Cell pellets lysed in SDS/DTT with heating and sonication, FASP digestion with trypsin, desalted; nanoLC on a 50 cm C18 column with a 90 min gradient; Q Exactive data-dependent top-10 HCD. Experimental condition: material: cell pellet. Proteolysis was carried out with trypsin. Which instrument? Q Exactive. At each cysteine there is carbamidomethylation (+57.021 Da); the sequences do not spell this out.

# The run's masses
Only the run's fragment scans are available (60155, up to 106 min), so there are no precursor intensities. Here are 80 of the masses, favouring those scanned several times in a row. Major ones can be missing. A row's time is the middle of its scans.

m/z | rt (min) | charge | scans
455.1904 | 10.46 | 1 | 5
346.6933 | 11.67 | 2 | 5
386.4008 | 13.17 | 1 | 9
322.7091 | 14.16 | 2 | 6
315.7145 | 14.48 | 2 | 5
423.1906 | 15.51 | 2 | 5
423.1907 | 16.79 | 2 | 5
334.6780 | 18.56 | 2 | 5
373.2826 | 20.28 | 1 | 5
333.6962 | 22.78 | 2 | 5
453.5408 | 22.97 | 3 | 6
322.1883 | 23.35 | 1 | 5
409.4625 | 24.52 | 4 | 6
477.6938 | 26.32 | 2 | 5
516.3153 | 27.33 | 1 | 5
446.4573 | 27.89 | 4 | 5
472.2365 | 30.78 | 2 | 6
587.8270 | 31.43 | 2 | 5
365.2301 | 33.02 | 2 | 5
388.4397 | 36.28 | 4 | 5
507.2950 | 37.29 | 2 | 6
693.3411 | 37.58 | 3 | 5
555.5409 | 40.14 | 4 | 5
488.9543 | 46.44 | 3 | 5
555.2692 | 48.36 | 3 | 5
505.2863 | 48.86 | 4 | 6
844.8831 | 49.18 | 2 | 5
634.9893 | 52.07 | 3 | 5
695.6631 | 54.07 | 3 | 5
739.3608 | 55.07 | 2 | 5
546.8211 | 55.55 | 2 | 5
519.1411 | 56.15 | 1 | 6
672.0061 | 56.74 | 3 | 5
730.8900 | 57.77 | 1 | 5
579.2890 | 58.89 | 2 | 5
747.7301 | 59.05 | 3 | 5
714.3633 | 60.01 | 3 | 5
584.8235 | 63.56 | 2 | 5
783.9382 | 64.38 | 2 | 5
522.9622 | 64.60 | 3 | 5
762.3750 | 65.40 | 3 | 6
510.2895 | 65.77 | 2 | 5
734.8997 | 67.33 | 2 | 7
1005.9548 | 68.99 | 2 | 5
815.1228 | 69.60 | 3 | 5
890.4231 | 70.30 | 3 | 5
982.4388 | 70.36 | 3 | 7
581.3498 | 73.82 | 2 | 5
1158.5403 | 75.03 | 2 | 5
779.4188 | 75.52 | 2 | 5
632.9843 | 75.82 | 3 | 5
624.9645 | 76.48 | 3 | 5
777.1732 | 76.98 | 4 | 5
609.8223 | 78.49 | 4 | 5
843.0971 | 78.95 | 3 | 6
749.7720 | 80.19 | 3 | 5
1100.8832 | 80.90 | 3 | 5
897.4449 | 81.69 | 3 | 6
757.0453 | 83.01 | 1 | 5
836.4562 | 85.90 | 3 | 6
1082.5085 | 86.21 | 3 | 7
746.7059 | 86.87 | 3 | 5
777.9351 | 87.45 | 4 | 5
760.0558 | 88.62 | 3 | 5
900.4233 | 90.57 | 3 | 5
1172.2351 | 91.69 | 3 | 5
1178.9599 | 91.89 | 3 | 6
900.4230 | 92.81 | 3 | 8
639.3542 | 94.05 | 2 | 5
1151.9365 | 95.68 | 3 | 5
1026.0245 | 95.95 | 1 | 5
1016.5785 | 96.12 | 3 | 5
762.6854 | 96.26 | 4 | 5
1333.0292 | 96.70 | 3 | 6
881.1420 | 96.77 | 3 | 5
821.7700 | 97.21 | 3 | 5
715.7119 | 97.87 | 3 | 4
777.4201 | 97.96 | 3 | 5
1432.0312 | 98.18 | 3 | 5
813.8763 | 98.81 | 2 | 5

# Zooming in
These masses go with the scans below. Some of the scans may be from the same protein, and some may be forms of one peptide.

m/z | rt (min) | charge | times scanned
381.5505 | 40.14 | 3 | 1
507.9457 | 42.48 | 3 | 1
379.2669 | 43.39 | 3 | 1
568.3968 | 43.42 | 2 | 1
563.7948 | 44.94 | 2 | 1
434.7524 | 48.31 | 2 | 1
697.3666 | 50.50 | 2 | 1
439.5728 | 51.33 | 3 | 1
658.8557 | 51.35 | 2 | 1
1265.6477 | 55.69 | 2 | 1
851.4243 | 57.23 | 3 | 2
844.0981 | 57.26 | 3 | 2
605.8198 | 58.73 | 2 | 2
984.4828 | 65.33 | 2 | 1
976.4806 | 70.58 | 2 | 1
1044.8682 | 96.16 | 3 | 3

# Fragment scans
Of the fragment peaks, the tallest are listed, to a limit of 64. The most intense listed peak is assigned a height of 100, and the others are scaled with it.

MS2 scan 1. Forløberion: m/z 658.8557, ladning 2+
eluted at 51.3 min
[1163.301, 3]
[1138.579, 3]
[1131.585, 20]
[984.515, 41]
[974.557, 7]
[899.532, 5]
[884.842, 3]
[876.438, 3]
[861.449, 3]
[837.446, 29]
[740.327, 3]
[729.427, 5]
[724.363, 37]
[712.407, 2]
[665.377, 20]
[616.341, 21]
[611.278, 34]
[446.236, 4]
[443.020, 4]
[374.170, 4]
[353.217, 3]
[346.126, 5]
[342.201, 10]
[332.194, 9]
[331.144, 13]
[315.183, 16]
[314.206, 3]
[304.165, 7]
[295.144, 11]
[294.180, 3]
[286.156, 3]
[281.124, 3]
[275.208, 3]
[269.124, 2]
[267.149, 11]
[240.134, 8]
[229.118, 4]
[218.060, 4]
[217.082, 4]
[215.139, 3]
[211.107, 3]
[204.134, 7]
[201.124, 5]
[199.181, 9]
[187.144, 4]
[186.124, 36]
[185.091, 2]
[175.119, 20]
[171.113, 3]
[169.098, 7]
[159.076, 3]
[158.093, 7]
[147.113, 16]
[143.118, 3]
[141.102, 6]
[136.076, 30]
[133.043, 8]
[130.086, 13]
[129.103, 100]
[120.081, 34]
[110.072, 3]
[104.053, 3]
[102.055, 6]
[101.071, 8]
Matches:
- GKFFLIGYSER 0.99
From: IrrE N-terminal-like domain-containing protein (TPHV1_30112, A0A0B7GXA6, Treponema phagedenis)
Explained peaks: 102.06 is immonium E; 120.08 is immonium F; 136.08 is immonium Y; 143.12 is IG-CO internal; 158.09 is y1-NH3; 169.10 is b2-NH3; 171.11 is IG internal; 175.12 is y1; 186.12 is b2; 217.08 is SE internal; 267.15 is FF-CO internal; 295.14 is FF internal; 304.17 is y2; 315.18 is b3-H2O; 374.17 is y3-NH3; 611.28 is y5; 724.36 is y6; 837.45 is y7; 984.52 is y8; 1131.59 is y9

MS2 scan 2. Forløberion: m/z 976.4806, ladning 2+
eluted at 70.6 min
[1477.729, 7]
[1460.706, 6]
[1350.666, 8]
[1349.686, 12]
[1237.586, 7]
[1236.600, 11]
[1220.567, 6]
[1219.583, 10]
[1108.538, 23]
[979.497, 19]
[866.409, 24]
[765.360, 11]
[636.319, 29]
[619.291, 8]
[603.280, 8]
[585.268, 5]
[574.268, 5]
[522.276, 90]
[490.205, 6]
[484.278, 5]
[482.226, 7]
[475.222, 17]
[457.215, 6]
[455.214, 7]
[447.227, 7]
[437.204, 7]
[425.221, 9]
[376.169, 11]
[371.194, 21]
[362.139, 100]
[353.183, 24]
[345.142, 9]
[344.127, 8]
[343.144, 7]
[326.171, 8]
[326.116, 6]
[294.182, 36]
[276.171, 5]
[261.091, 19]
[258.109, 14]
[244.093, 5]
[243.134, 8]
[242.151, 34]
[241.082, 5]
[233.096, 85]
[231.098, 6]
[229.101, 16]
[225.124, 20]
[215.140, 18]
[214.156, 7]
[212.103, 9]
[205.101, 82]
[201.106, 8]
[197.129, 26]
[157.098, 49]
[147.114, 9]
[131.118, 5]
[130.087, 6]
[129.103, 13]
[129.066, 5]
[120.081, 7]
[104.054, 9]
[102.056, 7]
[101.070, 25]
Matches:
- TMEIQLQELTENPMFK 0.99
From: IrrE N-terminal-like domain-containing protein (TPHV1_30112, A0A0B7GXA6, Treponema phagedenis)
Explained peaks: 101.07 is immonium Q; 102.06 is immonium E; 104.05 is immonium M; 120.08 is immonium F; 129.10 is y1-H2O; 130.09 is y1-NH3; 147.11 is y1; 197.13 is LT-H2O internal; 201.11 is PM-CO internal; 205.10 is a2; 212.10 is NP internal; 214.16 is IQ-CO internal; 215.14 is LT internal; 225.12 is EI-H2O internal; 229.10 is PM internal; 231.10 is TE internal; 233.10 is b2; 242.15 is IQ internal; 243.13 is EI internal; 244.09 is EN internal; 258.11 is QE internal; 261.09 is ME internal; 276.17 is y2-H2O; 294.18 is y2; 343.14 is NPM internal; 344.13 is b3-H2O; 345.14 is TEN internal; 353.18 is EIQ-H2O internal; 362.14 is b3; 371.19 is EIQ internal; 376.17 is PMF internal; 425.22 is y3; 447.23 is a4; 457.22 is b4-H2O; 475.22 is b4; 484.28 is EIQL internal; 522.28 is y4; 585.27 is b5-H2O; 603.28 is b5; 619.29 is y5-NH3; 636.32 is y5; 765.36 is y6; 866.41 is y7; 979.50 is y8; 1108.54 is y9; 1219.58 is y10-NH3; 1236.60 is y10; 1349.69 is y11; 1460.71 is y12-NH3; 1477.73 is y12

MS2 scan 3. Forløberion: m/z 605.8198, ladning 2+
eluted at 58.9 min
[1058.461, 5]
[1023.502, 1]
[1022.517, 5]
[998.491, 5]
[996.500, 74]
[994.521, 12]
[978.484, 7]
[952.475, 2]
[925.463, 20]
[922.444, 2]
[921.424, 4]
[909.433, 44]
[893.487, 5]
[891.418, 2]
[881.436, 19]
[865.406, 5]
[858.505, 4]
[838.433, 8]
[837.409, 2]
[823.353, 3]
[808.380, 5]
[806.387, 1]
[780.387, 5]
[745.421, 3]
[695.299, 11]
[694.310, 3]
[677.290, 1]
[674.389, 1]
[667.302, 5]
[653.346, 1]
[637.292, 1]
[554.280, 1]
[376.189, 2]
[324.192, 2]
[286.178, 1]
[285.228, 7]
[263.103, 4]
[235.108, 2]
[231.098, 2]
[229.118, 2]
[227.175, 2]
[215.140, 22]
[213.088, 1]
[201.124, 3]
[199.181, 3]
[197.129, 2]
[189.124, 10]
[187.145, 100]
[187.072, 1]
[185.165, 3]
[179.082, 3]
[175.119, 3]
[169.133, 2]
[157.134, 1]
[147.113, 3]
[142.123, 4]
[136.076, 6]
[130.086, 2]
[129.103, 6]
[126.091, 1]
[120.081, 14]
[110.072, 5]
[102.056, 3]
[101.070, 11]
Matches:
- TIASGQVTEILG and a sodium ion in place of a proton (+21.982 Da), position not fixed by the fragments 0.90
From: Elongation factor Tu (tufA, A0A0B7GXP9, Treponema phagedenis)
Explained peaks: 101.07 is immonium Q; 187.15 is a2; 189.12 is y2; 197.13 is b2-H2O; 199.18 is IL-CO internal; 201.12 is VT internal; 215.14 is b2; 227.18 is IL internal; 286.18 is b3; 554.28 is y5; 653.35 is y6; 838.43 is y8; 881.44 is a9; 891.42 is b9-H2O; 909.43 is b9; 925.46 is y9; 978.48 is y10-H2O; 994.52 is a10; 996.50 is y10; 1022.52 is b10

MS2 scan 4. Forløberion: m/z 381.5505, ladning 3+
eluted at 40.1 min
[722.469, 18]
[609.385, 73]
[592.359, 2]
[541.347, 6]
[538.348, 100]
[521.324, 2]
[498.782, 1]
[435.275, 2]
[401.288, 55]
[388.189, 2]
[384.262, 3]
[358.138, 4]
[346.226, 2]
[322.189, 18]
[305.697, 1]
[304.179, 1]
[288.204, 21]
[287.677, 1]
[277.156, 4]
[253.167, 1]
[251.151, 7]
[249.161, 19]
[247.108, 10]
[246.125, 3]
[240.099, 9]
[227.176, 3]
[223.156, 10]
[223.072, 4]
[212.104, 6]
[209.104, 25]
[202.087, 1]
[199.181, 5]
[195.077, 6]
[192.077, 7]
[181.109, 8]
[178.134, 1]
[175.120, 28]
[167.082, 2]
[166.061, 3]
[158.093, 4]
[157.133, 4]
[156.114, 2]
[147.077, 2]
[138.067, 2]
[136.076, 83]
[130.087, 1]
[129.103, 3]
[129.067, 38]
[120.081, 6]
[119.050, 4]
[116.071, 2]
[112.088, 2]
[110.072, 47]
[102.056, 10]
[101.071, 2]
Matches:
- EQYLAHIIR 0.99
From: IrrE N-terminal-like domain-containing protein (TPHV1_30112, A0A0B7GXA6, Treponema phagedenis)
Explained peaks: 101.07 is immonium Q; 102.06 is a1; 110.07 is immonium H; 112.09 is immonium R-NH3; 136.08 is immonium Y; 158.09 is y1-NH3; 175.12 is y1; 181.11 is AH-CO internal; 199.18 is II-CO internal; 209.10 is AH internal; 223.16 is HI-CO internal; 227.18 is II internal; 240.10 is b2-H2O; 249.16 is YL-CO internal; 251.15 is HI internal; 277.16 is YL internal; 288.20 is y2; 322.19 is LAH internal; 384.26 is y3-NH3; 401.29 is y3; 435.28 is LAHI internal; 498.78 is y8-NH3++; 521.32 is y4-NH3; 538.35 is y4; 592.36 is y5-NH3; 609.39 is y5; 722.47 is y6

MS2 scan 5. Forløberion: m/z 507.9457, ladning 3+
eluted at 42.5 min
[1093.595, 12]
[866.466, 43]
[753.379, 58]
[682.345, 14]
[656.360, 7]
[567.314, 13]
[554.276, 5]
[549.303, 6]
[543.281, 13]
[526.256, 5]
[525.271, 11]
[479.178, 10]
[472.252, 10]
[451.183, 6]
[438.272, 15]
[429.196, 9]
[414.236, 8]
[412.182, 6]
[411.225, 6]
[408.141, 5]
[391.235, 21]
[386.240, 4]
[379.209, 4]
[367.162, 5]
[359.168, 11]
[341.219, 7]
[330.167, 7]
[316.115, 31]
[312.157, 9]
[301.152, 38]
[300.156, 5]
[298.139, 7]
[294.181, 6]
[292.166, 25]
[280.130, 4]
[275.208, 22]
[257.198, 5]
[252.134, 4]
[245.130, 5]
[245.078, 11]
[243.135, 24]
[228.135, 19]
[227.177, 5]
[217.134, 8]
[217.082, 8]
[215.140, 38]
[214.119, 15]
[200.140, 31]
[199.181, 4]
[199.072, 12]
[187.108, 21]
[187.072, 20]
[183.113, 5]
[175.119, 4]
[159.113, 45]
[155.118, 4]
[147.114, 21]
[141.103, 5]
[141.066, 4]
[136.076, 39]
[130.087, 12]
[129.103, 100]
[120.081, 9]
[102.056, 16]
Matches:
- IESVNIIADEYKK 0.99
From: IrrE N-terminal-like domain-containing protein (TPHV1_30112, A0A0B7GXA6, Treponema phagedenis)
Explained peaks: 102.06 is immonium E; 129.10 is y1-H2O; 130.09 is y1-NH3; 136.08 is immonium Y; 147.11 is y1; 215.14 is a2; 243.14 is b2; 257.20 is y2-H2O; 275.21 is y2; 300.16 is IAD internal; 301.15 is SVN internal; 312.16 is b3-H2O; 316.12 is ADE internal; 330.17 is b3; 341.22 is NII internal; 408.14 is DEY internal; 411.23 is b4-H2O; 414.24 is SVNI internal; 438.27 is y3; 479.18 is ADEY internal; 525.27 is b5-H2O; 526.26 is b5-NH3; 543.28 is b5; 549.30 is y4-H2O; 567.31 is y4; 656.36 is b6; 682.35 is y5; 753.38 is y6; 866.47 is y7; 1093.60 is y9

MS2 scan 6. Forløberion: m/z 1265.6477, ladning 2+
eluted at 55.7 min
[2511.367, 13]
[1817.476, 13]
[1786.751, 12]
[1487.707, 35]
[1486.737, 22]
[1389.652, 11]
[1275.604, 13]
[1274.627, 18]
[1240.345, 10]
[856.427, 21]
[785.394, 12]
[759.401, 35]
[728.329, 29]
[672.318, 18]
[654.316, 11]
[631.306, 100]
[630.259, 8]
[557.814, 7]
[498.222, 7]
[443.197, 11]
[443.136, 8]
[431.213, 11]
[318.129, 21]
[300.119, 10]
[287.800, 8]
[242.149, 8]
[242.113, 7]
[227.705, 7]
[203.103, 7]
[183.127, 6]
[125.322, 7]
Matches:
- TTDITGTIQLPDGVEMVKPGDNTK 0.90
From: Elongation factor Tu (tufA, A0A0B7GXP9, Treponema phagedenis)
Explained peaks: 203.10 is b2; 242.15 is IQ internal; 300.12 is b3-H2O; 318.13 is b3; 431.21 is b4; 498.22 is PDGVE internal; 631.31 is y6; 672.32 is b7-H2O; 759.40 is y7; 785.39 is b8-H2O; 1274.63 is y12; 1389.65 is y13; 1486.74 is y14

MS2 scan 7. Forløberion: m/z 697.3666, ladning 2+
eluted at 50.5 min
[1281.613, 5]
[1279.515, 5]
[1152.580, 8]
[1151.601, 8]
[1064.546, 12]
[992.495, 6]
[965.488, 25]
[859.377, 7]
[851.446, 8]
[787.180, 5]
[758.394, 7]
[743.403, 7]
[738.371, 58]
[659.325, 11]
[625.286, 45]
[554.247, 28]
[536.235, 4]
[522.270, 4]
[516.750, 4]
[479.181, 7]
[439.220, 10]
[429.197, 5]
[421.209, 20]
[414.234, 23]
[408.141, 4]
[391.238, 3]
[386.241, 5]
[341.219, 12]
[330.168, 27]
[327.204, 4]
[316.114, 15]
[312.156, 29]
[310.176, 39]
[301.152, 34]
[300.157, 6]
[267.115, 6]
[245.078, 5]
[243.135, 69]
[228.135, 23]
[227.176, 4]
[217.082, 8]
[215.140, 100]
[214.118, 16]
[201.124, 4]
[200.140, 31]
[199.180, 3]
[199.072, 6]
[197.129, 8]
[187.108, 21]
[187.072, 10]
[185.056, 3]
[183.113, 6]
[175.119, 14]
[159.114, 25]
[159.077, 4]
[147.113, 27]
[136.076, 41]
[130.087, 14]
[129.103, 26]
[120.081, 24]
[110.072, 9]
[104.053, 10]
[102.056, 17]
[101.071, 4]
Relative to scan 5, this peptide measures about 128.10 Da lighter. The peaks in common include that scan's b2, b3 and y1. Moved by the same mass: scan 5's y3 to 310.18 (y2 here), y4 to 439.22 (y3 here), y5 to 554.25 (y4 here), y6 to 625.29 (y5 here), y7 to 738.37 (y6 here).
Matches:
- IESVNIIADEYK 0.99
From: IrrE N-terminal-like domain-containing protein (TPHV1_30112, A0A0B7GXA6, Treponema phagedenis)
Explained peaks: 102.06 is immonium E; 129.10 is y1-H2O; 130.09 is y1-NH3; 136.08 is immonium Y; 147.11 is y1; 159.08 is AD-CO internal; 159.11 is SV-CO internal; 187.07 is AD internal; 187.11 is SV internal; 199.07 is ES-H2O internal; 199.18 is II-CO internal; 200.14 is NI-CO internal; 214.12 is VN internal; 215.14 is a2; 217.08 is ES internal; 227.18 is II internal; 228.14 is NI internal; 243.14 is b2; 245.08 is DE internal; 300.16 is IAD internal; 301.15 is SVN internal; 310.18 is y2; 312.16 is b3-H2O; 316.11 is ADE internal; 327.20 is VNI internal; 330.17 is b3; 341.22 is NII internal; 408.14 is DEY internal; 414.23 is SVNI internal; 421.21 is y3-H2O; 429.20 is IADE internal; 439.22 is y3; 479.18 is ADEY internal; 536.24 is y4-H2O; 554.25 is y4; 625.29 is y5; 738.37 is y6; 851.45 is y7; 965.49 is y8; 1151.60 is y10

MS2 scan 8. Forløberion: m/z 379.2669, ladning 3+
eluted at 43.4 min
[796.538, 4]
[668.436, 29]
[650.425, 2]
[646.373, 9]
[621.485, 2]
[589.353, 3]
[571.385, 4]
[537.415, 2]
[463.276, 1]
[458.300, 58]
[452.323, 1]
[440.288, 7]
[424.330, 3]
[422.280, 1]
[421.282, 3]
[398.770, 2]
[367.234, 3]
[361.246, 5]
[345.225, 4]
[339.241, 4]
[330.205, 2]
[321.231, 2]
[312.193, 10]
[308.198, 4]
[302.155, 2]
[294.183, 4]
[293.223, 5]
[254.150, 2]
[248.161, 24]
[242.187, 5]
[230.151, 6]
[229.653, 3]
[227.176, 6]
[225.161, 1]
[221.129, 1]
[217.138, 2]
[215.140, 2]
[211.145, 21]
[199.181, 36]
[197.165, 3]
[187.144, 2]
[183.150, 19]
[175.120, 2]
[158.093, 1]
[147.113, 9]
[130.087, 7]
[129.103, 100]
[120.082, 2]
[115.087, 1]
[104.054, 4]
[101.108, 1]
Matches:
- IIIKPLPLTK 0.99
From: IrrE N-terminal-like domain-containing protein (TPHV1_30112, A0A0B7GXA6, Treponema phagedenis)
Explained peaks: 101.11 is immonium K; 129.10 is y1-H2O; 130.09 is y1-NH3; 147.11 is y1; 183.15 is PL-CO internal; 187.14 is LT-CO internal; 199.18 is a2; 211.15 is PL internal; 215.14 is LT internal; 227.18 is b2; 229.65 is y4++; 230.15 is y2-H2O; 242.19 is IK internal; 248.16 is y2; 294.18 is PLT-H2O internal; 308.20 is PLP internal; 312.19 is PLT internal; 339.24 is IKP internal; 361.25 is y3; 398.77 is y7++; 421.28 is PLPL internal; 440.29 is y4-H2O; 452.32 is IIKP internal; 458.30 is y4; 571.39 is y5; 650.43 is y6-H2O; 668.44 is y6; 796.54 is y7
Another precursor seems to contribute: LGMILGR, charge 2, m/z 380.23; its peaks: 175.12 is y1; 302.16 is b3; 345.23 is y3; 589.35 is y5; 646.37 is y6

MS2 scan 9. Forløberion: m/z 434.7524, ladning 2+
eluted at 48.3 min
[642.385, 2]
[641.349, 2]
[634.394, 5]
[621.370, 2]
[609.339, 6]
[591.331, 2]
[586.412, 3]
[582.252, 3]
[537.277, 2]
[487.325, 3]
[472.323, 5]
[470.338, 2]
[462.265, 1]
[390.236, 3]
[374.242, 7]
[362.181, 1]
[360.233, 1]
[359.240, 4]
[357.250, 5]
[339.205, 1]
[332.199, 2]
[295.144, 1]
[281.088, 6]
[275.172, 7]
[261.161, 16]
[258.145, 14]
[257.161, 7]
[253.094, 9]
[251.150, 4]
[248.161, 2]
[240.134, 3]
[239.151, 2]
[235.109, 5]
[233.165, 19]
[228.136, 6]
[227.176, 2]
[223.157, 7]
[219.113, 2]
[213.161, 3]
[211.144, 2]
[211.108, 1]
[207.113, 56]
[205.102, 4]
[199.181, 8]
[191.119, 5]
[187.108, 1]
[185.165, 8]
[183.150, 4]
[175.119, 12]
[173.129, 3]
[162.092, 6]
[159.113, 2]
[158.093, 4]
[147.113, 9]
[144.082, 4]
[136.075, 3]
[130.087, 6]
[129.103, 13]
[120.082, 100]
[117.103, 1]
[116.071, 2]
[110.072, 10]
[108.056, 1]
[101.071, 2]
Matches:
- SFFLVQK 0.98
From: MOP flippase family protein (TPHV1_10083, A0A0B7GTW3, Treponema phagedenis)
Explained peaks: 101.07 is immonium Q; 120.08 is immonium F; 129.10 is y1-H2O; 130.09 is y1-NH3; 147.11 is y1; 185.17 is LV-CO internal; 207.11 is a2; 213.16 is LV internal; 228.14 is VQ internal; 233.17 is FL-CO internal; 235.11 is b2; 257.16 is y2-H2O; 258.15 is y2-NH3; 261.16 is FL internal; 275.17 is y2; 295.14 is FF internal; 374.24 is y3; 487.33 is y4; 634.39 is y5

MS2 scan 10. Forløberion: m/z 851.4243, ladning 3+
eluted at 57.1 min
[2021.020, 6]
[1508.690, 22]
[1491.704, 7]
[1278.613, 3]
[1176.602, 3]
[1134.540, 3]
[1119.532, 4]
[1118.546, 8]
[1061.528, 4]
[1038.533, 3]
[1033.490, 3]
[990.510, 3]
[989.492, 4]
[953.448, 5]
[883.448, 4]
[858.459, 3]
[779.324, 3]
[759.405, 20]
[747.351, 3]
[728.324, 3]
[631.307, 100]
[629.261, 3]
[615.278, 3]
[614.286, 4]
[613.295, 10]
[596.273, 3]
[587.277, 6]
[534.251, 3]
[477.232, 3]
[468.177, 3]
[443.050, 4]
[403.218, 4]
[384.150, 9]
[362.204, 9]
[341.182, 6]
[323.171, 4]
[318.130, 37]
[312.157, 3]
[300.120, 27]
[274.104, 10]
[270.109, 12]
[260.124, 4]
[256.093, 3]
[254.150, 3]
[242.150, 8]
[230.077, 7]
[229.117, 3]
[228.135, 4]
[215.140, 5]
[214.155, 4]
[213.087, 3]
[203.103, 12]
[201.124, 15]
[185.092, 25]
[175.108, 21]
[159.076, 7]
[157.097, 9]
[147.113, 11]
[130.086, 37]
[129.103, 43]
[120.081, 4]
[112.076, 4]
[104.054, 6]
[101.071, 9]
Compared with scan 6, this peptide measures about 21.97 Da heavier. Shared peaks include scan 6's b2, b3, y6 and y7. Shifted by that mass: that scan's y14 to 1508.69.
Matches:
- TTDITGTIQLPDGVEMVKPGDNTK with a sodium ion in place of a proton (+21.982 Da) (unlocalised) 0.90
From: Elongation factor Tu (tufA, A0A0B7GXP9, Treponema phagedenis)
Explained peaks: 101.07 is immonium Q; 104.05 is immonium M; 129.10 is y1-H2O; 130.09 is y1-NH3; 147.11 is y1; 157.10 is GV internal; 159.08 is TG internal; 175.11 is a2; 185.09 is b2-H2O; 201.12 is DI-CO internal; 203.10 is b2; 214.16 is IQ-CO internal; 215.14 is IT internal; 229.12 is DI internal; 230.08 is DN internal; 242.15 is IQ internal; 260.12 is TGT internal; 270.11 is PGD internal; 300.12 is b3-H2O; 318.13 is b3; 362.20 is y3; 384.15 is PGDN internal; 477.23 is y4; 534.25 is y5; 613.30 is y6-H2O; 614.29 is y6-NH3; 631.31 is y6; 759.41 is y7; 858.46 is y8; 989.49 is y9; 1038.53 is b20++; 1061.53 is y20++; 1118.55 is y10; 1278.61 is b12; 1491.70 is y14-NH3; 1508.69 is y14; 2021.02 is y19

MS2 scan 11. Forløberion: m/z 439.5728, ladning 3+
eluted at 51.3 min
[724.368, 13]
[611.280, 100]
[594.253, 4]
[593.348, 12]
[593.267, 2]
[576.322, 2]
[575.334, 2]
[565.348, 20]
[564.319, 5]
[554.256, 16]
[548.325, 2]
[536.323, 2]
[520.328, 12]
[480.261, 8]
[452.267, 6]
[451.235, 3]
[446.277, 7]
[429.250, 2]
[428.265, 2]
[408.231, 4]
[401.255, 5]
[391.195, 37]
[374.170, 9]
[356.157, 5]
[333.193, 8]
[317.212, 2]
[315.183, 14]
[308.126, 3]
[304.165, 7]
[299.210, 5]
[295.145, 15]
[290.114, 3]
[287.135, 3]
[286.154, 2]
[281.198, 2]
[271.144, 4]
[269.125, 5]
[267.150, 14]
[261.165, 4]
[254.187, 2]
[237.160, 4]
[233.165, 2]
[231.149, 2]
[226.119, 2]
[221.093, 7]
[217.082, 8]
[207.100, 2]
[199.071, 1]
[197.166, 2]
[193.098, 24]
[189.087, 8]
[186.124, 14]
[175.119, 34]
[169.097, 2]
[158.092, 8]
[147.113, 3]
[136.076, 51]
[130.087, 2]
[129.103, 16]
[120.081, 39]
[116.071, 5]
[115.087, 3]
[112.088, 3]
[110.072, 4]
Same neutral mass as scan 1, at another charge and at about the same time. Recurring here: scan 1's b2, y1, y2, y5 and y6.
Matches:
- GKFFLIGYSER 0.99
From: IrrE N-terminal-like domain-containing protein (TPHV1_30112, A0A0B7GXA6, Treponema phagedenis)
Explained peaks: 112.09 is immonium R-NH3; 120.08 is immonium F; 136.08 is immonium Y; 158.09 is y1-NH3; 169.10 is b2-NH3; 175.12 is y1; 186.12 is b2; 189.09 is SE-CO internal; 193.10 is GY-CO internal; 199.07 is SE-H2O internal; 217.08 is SE internal; 221.09 is GY internal; 267.15 is FF-CO internal; 286.15 is y2-H2O; 287.14 is y2-NH3; 290.11 is GYS-H2O internal; 295.15 is FF internal; 304.17 is y2; 308.13 is GYS internal; 315.18 is b3-H2O; 333.19 is b3; 374.17 is y3-NH3; 391.20 is y3; 408.23 is FFL internal; 452.27 is a4; 480.26 is b4; 536.32 is KFFL internal; 554.26 is y4; 565.35 is a5; 575.33 is b5-H2O; 576.32 is b5-NH3; 593.27 is y5-H2O; 593.35 is b5; 594.25 is y5-NH3; 611.28 is y5; 724.37 is y6

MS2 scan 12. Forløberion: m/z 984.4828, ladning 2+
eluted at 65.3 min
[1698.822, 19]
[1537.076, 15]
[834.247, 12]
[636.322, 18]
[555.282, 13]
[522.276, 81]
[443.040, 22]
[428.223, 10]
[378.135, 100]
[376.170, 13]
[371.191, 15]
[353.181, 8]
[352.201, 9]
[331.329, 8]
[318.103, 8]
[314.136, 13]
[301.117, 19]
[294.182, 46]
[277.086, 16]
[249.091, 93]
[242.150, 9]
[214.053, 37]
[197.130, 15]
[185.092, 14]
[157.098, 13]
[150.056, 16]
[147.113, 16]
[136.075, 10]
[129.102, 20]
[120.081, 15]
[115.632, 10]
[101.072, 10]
Compared with scan 2, this peptide measures about 16.00 Da heavier. Shared peaks include scan 2's y1, y2, y4 and y5. Shifted by that mass: scan 2's b3 to 378.14.
Matches:
- TM[+15.9949]EIQLQELTENPMFK 0.90
From: IrrE N-terminal-like domain-containing protein (TPHV1_30112, A0A0B7GXA6, Treponema phagedenis)
Explained peaks: 101.07 is immonium Q; 120.08 is immonium F; 129.10 is y1-H2O; 147.11 is y1; 185.09 is b2-CH4SO; 242.15 is IQ internal; 249.09 is b2; 277.09 is M[+15.9949]E internal; 294.18 is y2; 314.14 is b3-CH4SO; 353.18 is EIQ-H2O internal; 371.19 is EIQ internal; 376.17 is PMF internal; 378.14 is b3; 522.28 is y4; 555.28 is b5-CH4SO; 636.32 is y5

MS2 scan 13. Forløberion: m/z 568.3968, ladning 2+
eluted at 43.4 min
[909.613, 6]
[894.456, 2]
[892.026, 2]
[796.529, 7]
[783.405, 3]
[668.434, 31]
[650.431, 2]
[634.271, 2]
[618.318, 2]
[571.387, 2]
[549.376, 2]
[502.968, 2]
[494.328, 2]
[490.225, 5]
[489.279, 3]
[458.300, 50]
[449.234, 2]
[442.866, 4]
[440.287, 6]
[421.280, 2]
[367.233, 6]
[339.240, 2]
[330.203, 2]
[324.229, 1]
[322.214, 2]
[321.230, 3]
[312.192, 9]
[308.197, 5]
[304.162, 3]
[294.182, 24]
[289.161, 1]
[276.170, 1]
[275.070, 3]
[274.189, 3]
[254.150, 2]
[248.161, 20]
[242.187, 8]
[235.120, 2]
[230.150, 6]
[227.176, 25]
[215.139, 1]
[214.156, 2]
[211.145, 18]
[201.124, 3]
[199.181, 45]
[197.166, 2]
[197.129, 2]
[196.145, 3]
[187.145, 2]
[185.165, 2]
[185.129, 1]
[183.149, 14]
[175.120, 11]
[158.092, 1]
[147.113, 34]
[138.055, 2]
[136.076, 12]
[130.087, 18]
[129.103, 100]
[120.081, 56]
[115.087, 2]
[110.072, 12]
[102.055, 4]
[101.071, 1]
Same neutral mass as scan 8, at another charge and at about the same time. Recurring here: that scan's b2, y1, y2, y4, y5, y6 and y7.
Matches:
- IIIKPLPLTK 0.99
From: IrrE N-terminal-like domain-containing protein (TPHV1_30112, A0A0B7GXA6, Treponema phagedenis)
Explained peaks: 129.10 is y1-H2O; 130.09 is y1-NH3; 147.11 is y1; 183.15 is PL-CO internal; 187.15 is LT-CO internal; 197.13 is LT-H2O internal; 199.18 is a2; 211.15 is PL internal; 215.14 is LT internal; 227.18 is b2; 230.15 is y2-H2O; 242.19 is IK internal; 248.16 is y2; 294.18 is PLT-H2O internal; 308.20 is PLP internal; 312.19 is PLT internal; 324.23 is LPL internal; 339.24 is IKP internal; 421.28 is PLPL internal; 440.29 is y4-H2O; 458.30 is y4; 571.39 is y5; 650.43 is y6-H2O; 668.43 is y6; 796.53 is y7; 909.61 is y8

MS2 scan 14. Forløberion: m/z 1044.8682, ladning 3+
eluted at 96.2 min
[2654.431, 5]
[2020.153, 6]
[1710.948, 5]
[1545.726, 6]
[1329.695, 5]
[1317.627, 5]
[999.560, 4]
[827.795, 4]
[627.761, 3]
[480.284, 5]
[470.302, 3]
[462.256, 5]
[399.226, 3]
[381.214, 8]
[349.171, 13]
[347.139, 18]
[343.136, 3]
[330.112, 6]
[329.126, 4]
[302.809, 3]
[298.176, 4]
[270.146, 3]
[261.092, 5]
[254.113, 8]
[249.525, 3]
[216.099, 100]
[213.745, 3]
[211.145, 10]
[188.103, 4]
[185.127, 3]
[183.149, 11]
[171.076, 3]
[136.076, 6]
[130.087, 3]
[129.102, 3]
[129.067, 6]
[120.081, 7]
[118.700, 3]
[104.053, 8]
Matches:
- TNMEPLSTVFGILAILDKNDFYSTISDK 0.60
From: IrrE N-terminal-like domain-containing protein (TPHV1_30112, A0A0B7GXA6, Treponema phagedenis), if the peptide is right
Explained peaks: 104.05 is immonium M; 120.08 is immonium F; 129.10 is y1-H2O; 130.09 is y1-NH3; 136.08 is immonium Y; 183.15 is PL-CO internal; 185.13 is LA internal; 188.10 is a2; 211.15 is PL internal; 216.10 is b2; 261.09 is ME internal; 298.18 is PLS internal; 329.13 is b3-H2O; 330.11 is b3-NH3; 347.14 is b3; 349.17 is y3; 399.23 is PLST internal; 462.26 is y4; 1317.63 is y11; 1545.73 is y13

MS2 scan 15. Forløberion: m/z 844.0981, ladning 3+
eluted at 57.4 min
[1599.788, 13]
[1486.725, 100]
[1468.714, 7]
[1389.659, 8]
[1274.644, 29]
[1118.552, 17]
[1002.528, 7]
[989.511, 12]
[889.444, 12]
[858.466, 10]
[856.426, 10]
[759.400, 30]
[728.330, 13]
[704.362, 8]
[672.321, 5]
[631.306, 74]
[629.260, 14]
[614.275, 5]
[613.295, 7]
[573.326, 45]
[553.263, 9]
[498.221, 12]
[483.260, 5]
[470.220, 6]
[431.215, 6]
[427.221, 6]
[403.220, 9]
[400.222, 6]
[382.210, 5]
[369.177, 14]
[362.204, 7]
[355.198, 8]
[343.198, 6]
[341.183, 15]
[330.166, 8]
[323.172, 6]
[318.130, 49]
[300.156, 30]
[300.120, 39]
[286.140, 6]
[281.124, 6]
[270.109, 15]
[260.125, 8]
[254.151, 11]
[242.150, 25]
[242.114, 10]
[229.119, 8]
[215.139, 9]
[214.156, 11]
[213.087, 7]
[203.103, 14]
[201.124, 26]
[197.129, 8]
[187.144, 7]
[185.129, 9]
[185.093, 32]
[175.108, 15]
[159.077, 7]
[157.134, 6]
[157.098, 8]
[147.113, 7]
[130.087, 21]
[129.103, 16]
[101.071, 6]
The same neutral mass as scan 6, at another charge, but 2 min later. The peaks in common include scan 6's b2, b3, b4, y6, y7, y12, y13 and y14.
Matches:
- TTDITGTIQLPDGVEMVKPGDNTK 0.99
From: Elongation factor Tu (tufA, A0A0B7GXP9, Treponema phagedenis)
Explained peaks: 101.07 is immonium Q; 129.10 is y1-H2O; 130.09 is y1-NH3; 147.11 is y1; 157.10 is GV internal; 159.08 is TG internal; 175.11 is a2; 185.09 is b2-H2O; 187.14 is IT-CO internal; 197.13 is IT-H2O internal; 201.12 is DI-CO internal; 203.10 is b2; 213.09 is PD internal; 214.16 is IQ-CO internal; 215.14 is IT internal; 229.12 is DI internal; 242.11 is TGT-H2O internal; 242.15 is IQ internal; 260.13 is TGT internal; 270.11 is PDG internal; 286.14 is GVE internal; 300.12 is b3-H2O; 318.13 is b3; 330.17 is TDI internal; 343.20 is TIQ internal; 362.20 is y3; 369.18 is PDGV internal; 400.22 is GTIQ internal; 403.22 is a4; 431.22 is b4; 498.22 is PDGVE internal; 613.30 is y6-H2O; 614.28 is y6-NH3; 629.26 is PDGVEM internal; 631.31 is y6; 672.32 is b7-H2O; 759.40 is y7; 858.47 is y8; 989.51 is y9; 1118.55 is y10; 1274.64 is y12; 1389.66 is y13; 1468.71 is y14-H2O; 1486.73 is y14

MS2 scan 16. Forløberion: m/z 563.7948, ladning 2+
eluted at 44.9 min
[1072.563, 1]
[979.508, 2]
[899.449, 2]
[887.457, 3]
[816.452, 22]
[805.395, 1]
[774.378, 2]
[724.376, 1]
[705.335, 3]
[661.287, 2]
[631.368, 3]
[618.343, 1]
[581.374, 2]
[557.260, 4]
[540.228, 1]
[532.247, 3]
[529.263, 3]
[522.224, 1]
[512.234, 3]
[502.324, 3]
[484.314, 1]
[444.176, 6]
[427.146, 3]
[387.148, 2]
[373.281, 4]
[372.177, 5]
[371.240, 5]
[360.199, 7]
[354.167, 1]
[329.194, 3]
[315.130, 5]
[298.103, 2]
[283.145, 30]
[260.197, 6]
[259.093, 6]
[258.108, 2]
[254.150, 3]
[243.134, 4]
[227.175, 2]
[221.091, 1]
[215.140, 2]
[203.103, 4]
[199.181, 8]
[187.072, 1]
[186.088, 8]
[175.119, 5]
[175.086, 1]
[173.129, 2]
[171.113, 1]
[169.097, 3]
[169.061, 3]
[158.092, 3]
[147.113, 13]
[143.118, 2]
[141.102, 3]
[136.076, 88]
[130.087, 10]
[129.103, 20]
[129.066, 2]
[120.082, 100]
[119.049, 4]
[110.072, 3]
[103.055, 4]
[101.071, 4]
Matches:
- FYGQEELIK 0.99
From: MOP flippase family protein (TPHV1_10083, A0A0B7GTW3, Treponema phagedenis)
Explained peaks: 101.07 is immonium Q; 120.08 is immonium F; 129.10 is y1-H2O; 130.09 is y1-NH3; 136.08 is immonium Y; 147.11 is y1; 158.09 is GQ-CO internal; 186.09 is GQ internal; 199.18 is LI-CO internal; 215.14 is EL-CO internal; 221.09 is YG internal; 227.18 is LI internal; 243.13 is EL internal; 258.11 is QE internal; 259.09 is EE internal; 260.20 is y2; 283.15 is a2; 315.13 is GQE internal; 354.17 is EEL-H2O internal; 372.18 is EEL internal; 373.28 is y3; 444.18 is GQEE internal; 484.31 is y4-H2O; 502.32 is y4; 631.37 is y5; 816.45 is y7; 979.51 is y8

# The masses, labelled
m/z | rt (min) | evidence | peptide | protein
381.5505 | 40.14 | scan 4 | EQYLAHIIR | IrrE N-terminal-like domain-containing protein (A0A0B7GXA6)
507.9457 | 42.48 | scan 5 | IESVNIIADEYKK | IrrE N-terminal-like domain-containing protein (A0A0B7GXA6)
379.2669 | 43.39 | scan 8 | IIIKPLPLTK | IrrE N-terminal-like domain-containing protein (A0A0B7GXA6)
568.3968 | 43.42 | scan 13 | IIIKPLPLTK | IrrE N-terminal-like domain-containing protein (A0A0B7GXA6)
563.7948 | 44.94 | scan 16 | FYGQEELIK | MOP flippase family protein (A0A0B7GTW3)
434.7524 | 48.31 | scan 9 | SFFLVQK | MOP flippase family protein (A0A0B7GTW3)
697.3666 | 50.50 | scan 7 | IESVNIIADEYK | IrrE N-terminal-like domain-containing protein (A0A0B7GXA6)
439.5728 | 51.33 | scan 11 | GKFFLIGYSER | IrrE N-terminal-like domain-containing protein (A0A0B7GXA6)
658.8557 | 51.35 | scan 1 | GKFFLIGYSER | IrrE N-terminal-like domain-containing protein (A0A0B7GXA6)
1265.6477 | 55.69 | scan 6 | TTDITGTIQLPDGVEMVKPGDNTK | tufA
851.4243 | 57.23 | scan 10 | TTDITGTIQLPDGVEMVKPGDNTK + a sodium ion in place of a proton (+21.982 Da) (site open) | tufA
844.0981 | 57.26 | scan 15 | TTDITGTIQLPDGVEMVKPGDNTK | tufA
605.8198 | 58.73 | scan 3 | TIASGQVTEILG and a sodium ion in place of a proton (+21.982 Da), position not fixed by the fragments | tufA
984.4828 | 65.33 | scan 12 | TM[+15.9949]EIQLQELTENPMFK | IrrE N-terminal-like domain-containing protein (A0A0B7GXA6)
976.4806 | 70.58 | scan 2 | TMEIQLQELTENPMFK | IrrE N-terminal-like domain-containing protein (A0A0B7GXA6)
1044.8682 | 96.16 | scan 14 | TNMEPLSTVFGILAILDKNDFYSTISDK (uncertain) | IrrE N-terminal-like domain-containing protein (A0A0B7GXA6), if the peptide is right

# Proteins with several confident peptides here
- Scans 1, 2, 4, 5, 7, 8, 11, 12 and 13: 6 peptides of IrrE N-terminal-like domain-containing protein (TPHV1_30112, A0A0B7GXA6, Treponema phagedenis). These scans cover residues 20-32, 39-73 and 85-95 of its 186 residues. Scan 14 may belong here too.
- Scans 3, 6, 10 and 15: 2 peptides of Elongation factor Tu (tufA, A0A0B7GXP9, Treponema phagedenis). These scans cover residues 336-359 and 384-395 of its 395 residues.
- Scans 9 and 16: 2 peptides of MOP flippase family protein (TPHV1_10083, A0A0B7GTW3, Treponema phagedenis). These scans cover residues 106-114 and 286-292 of its 481 residues.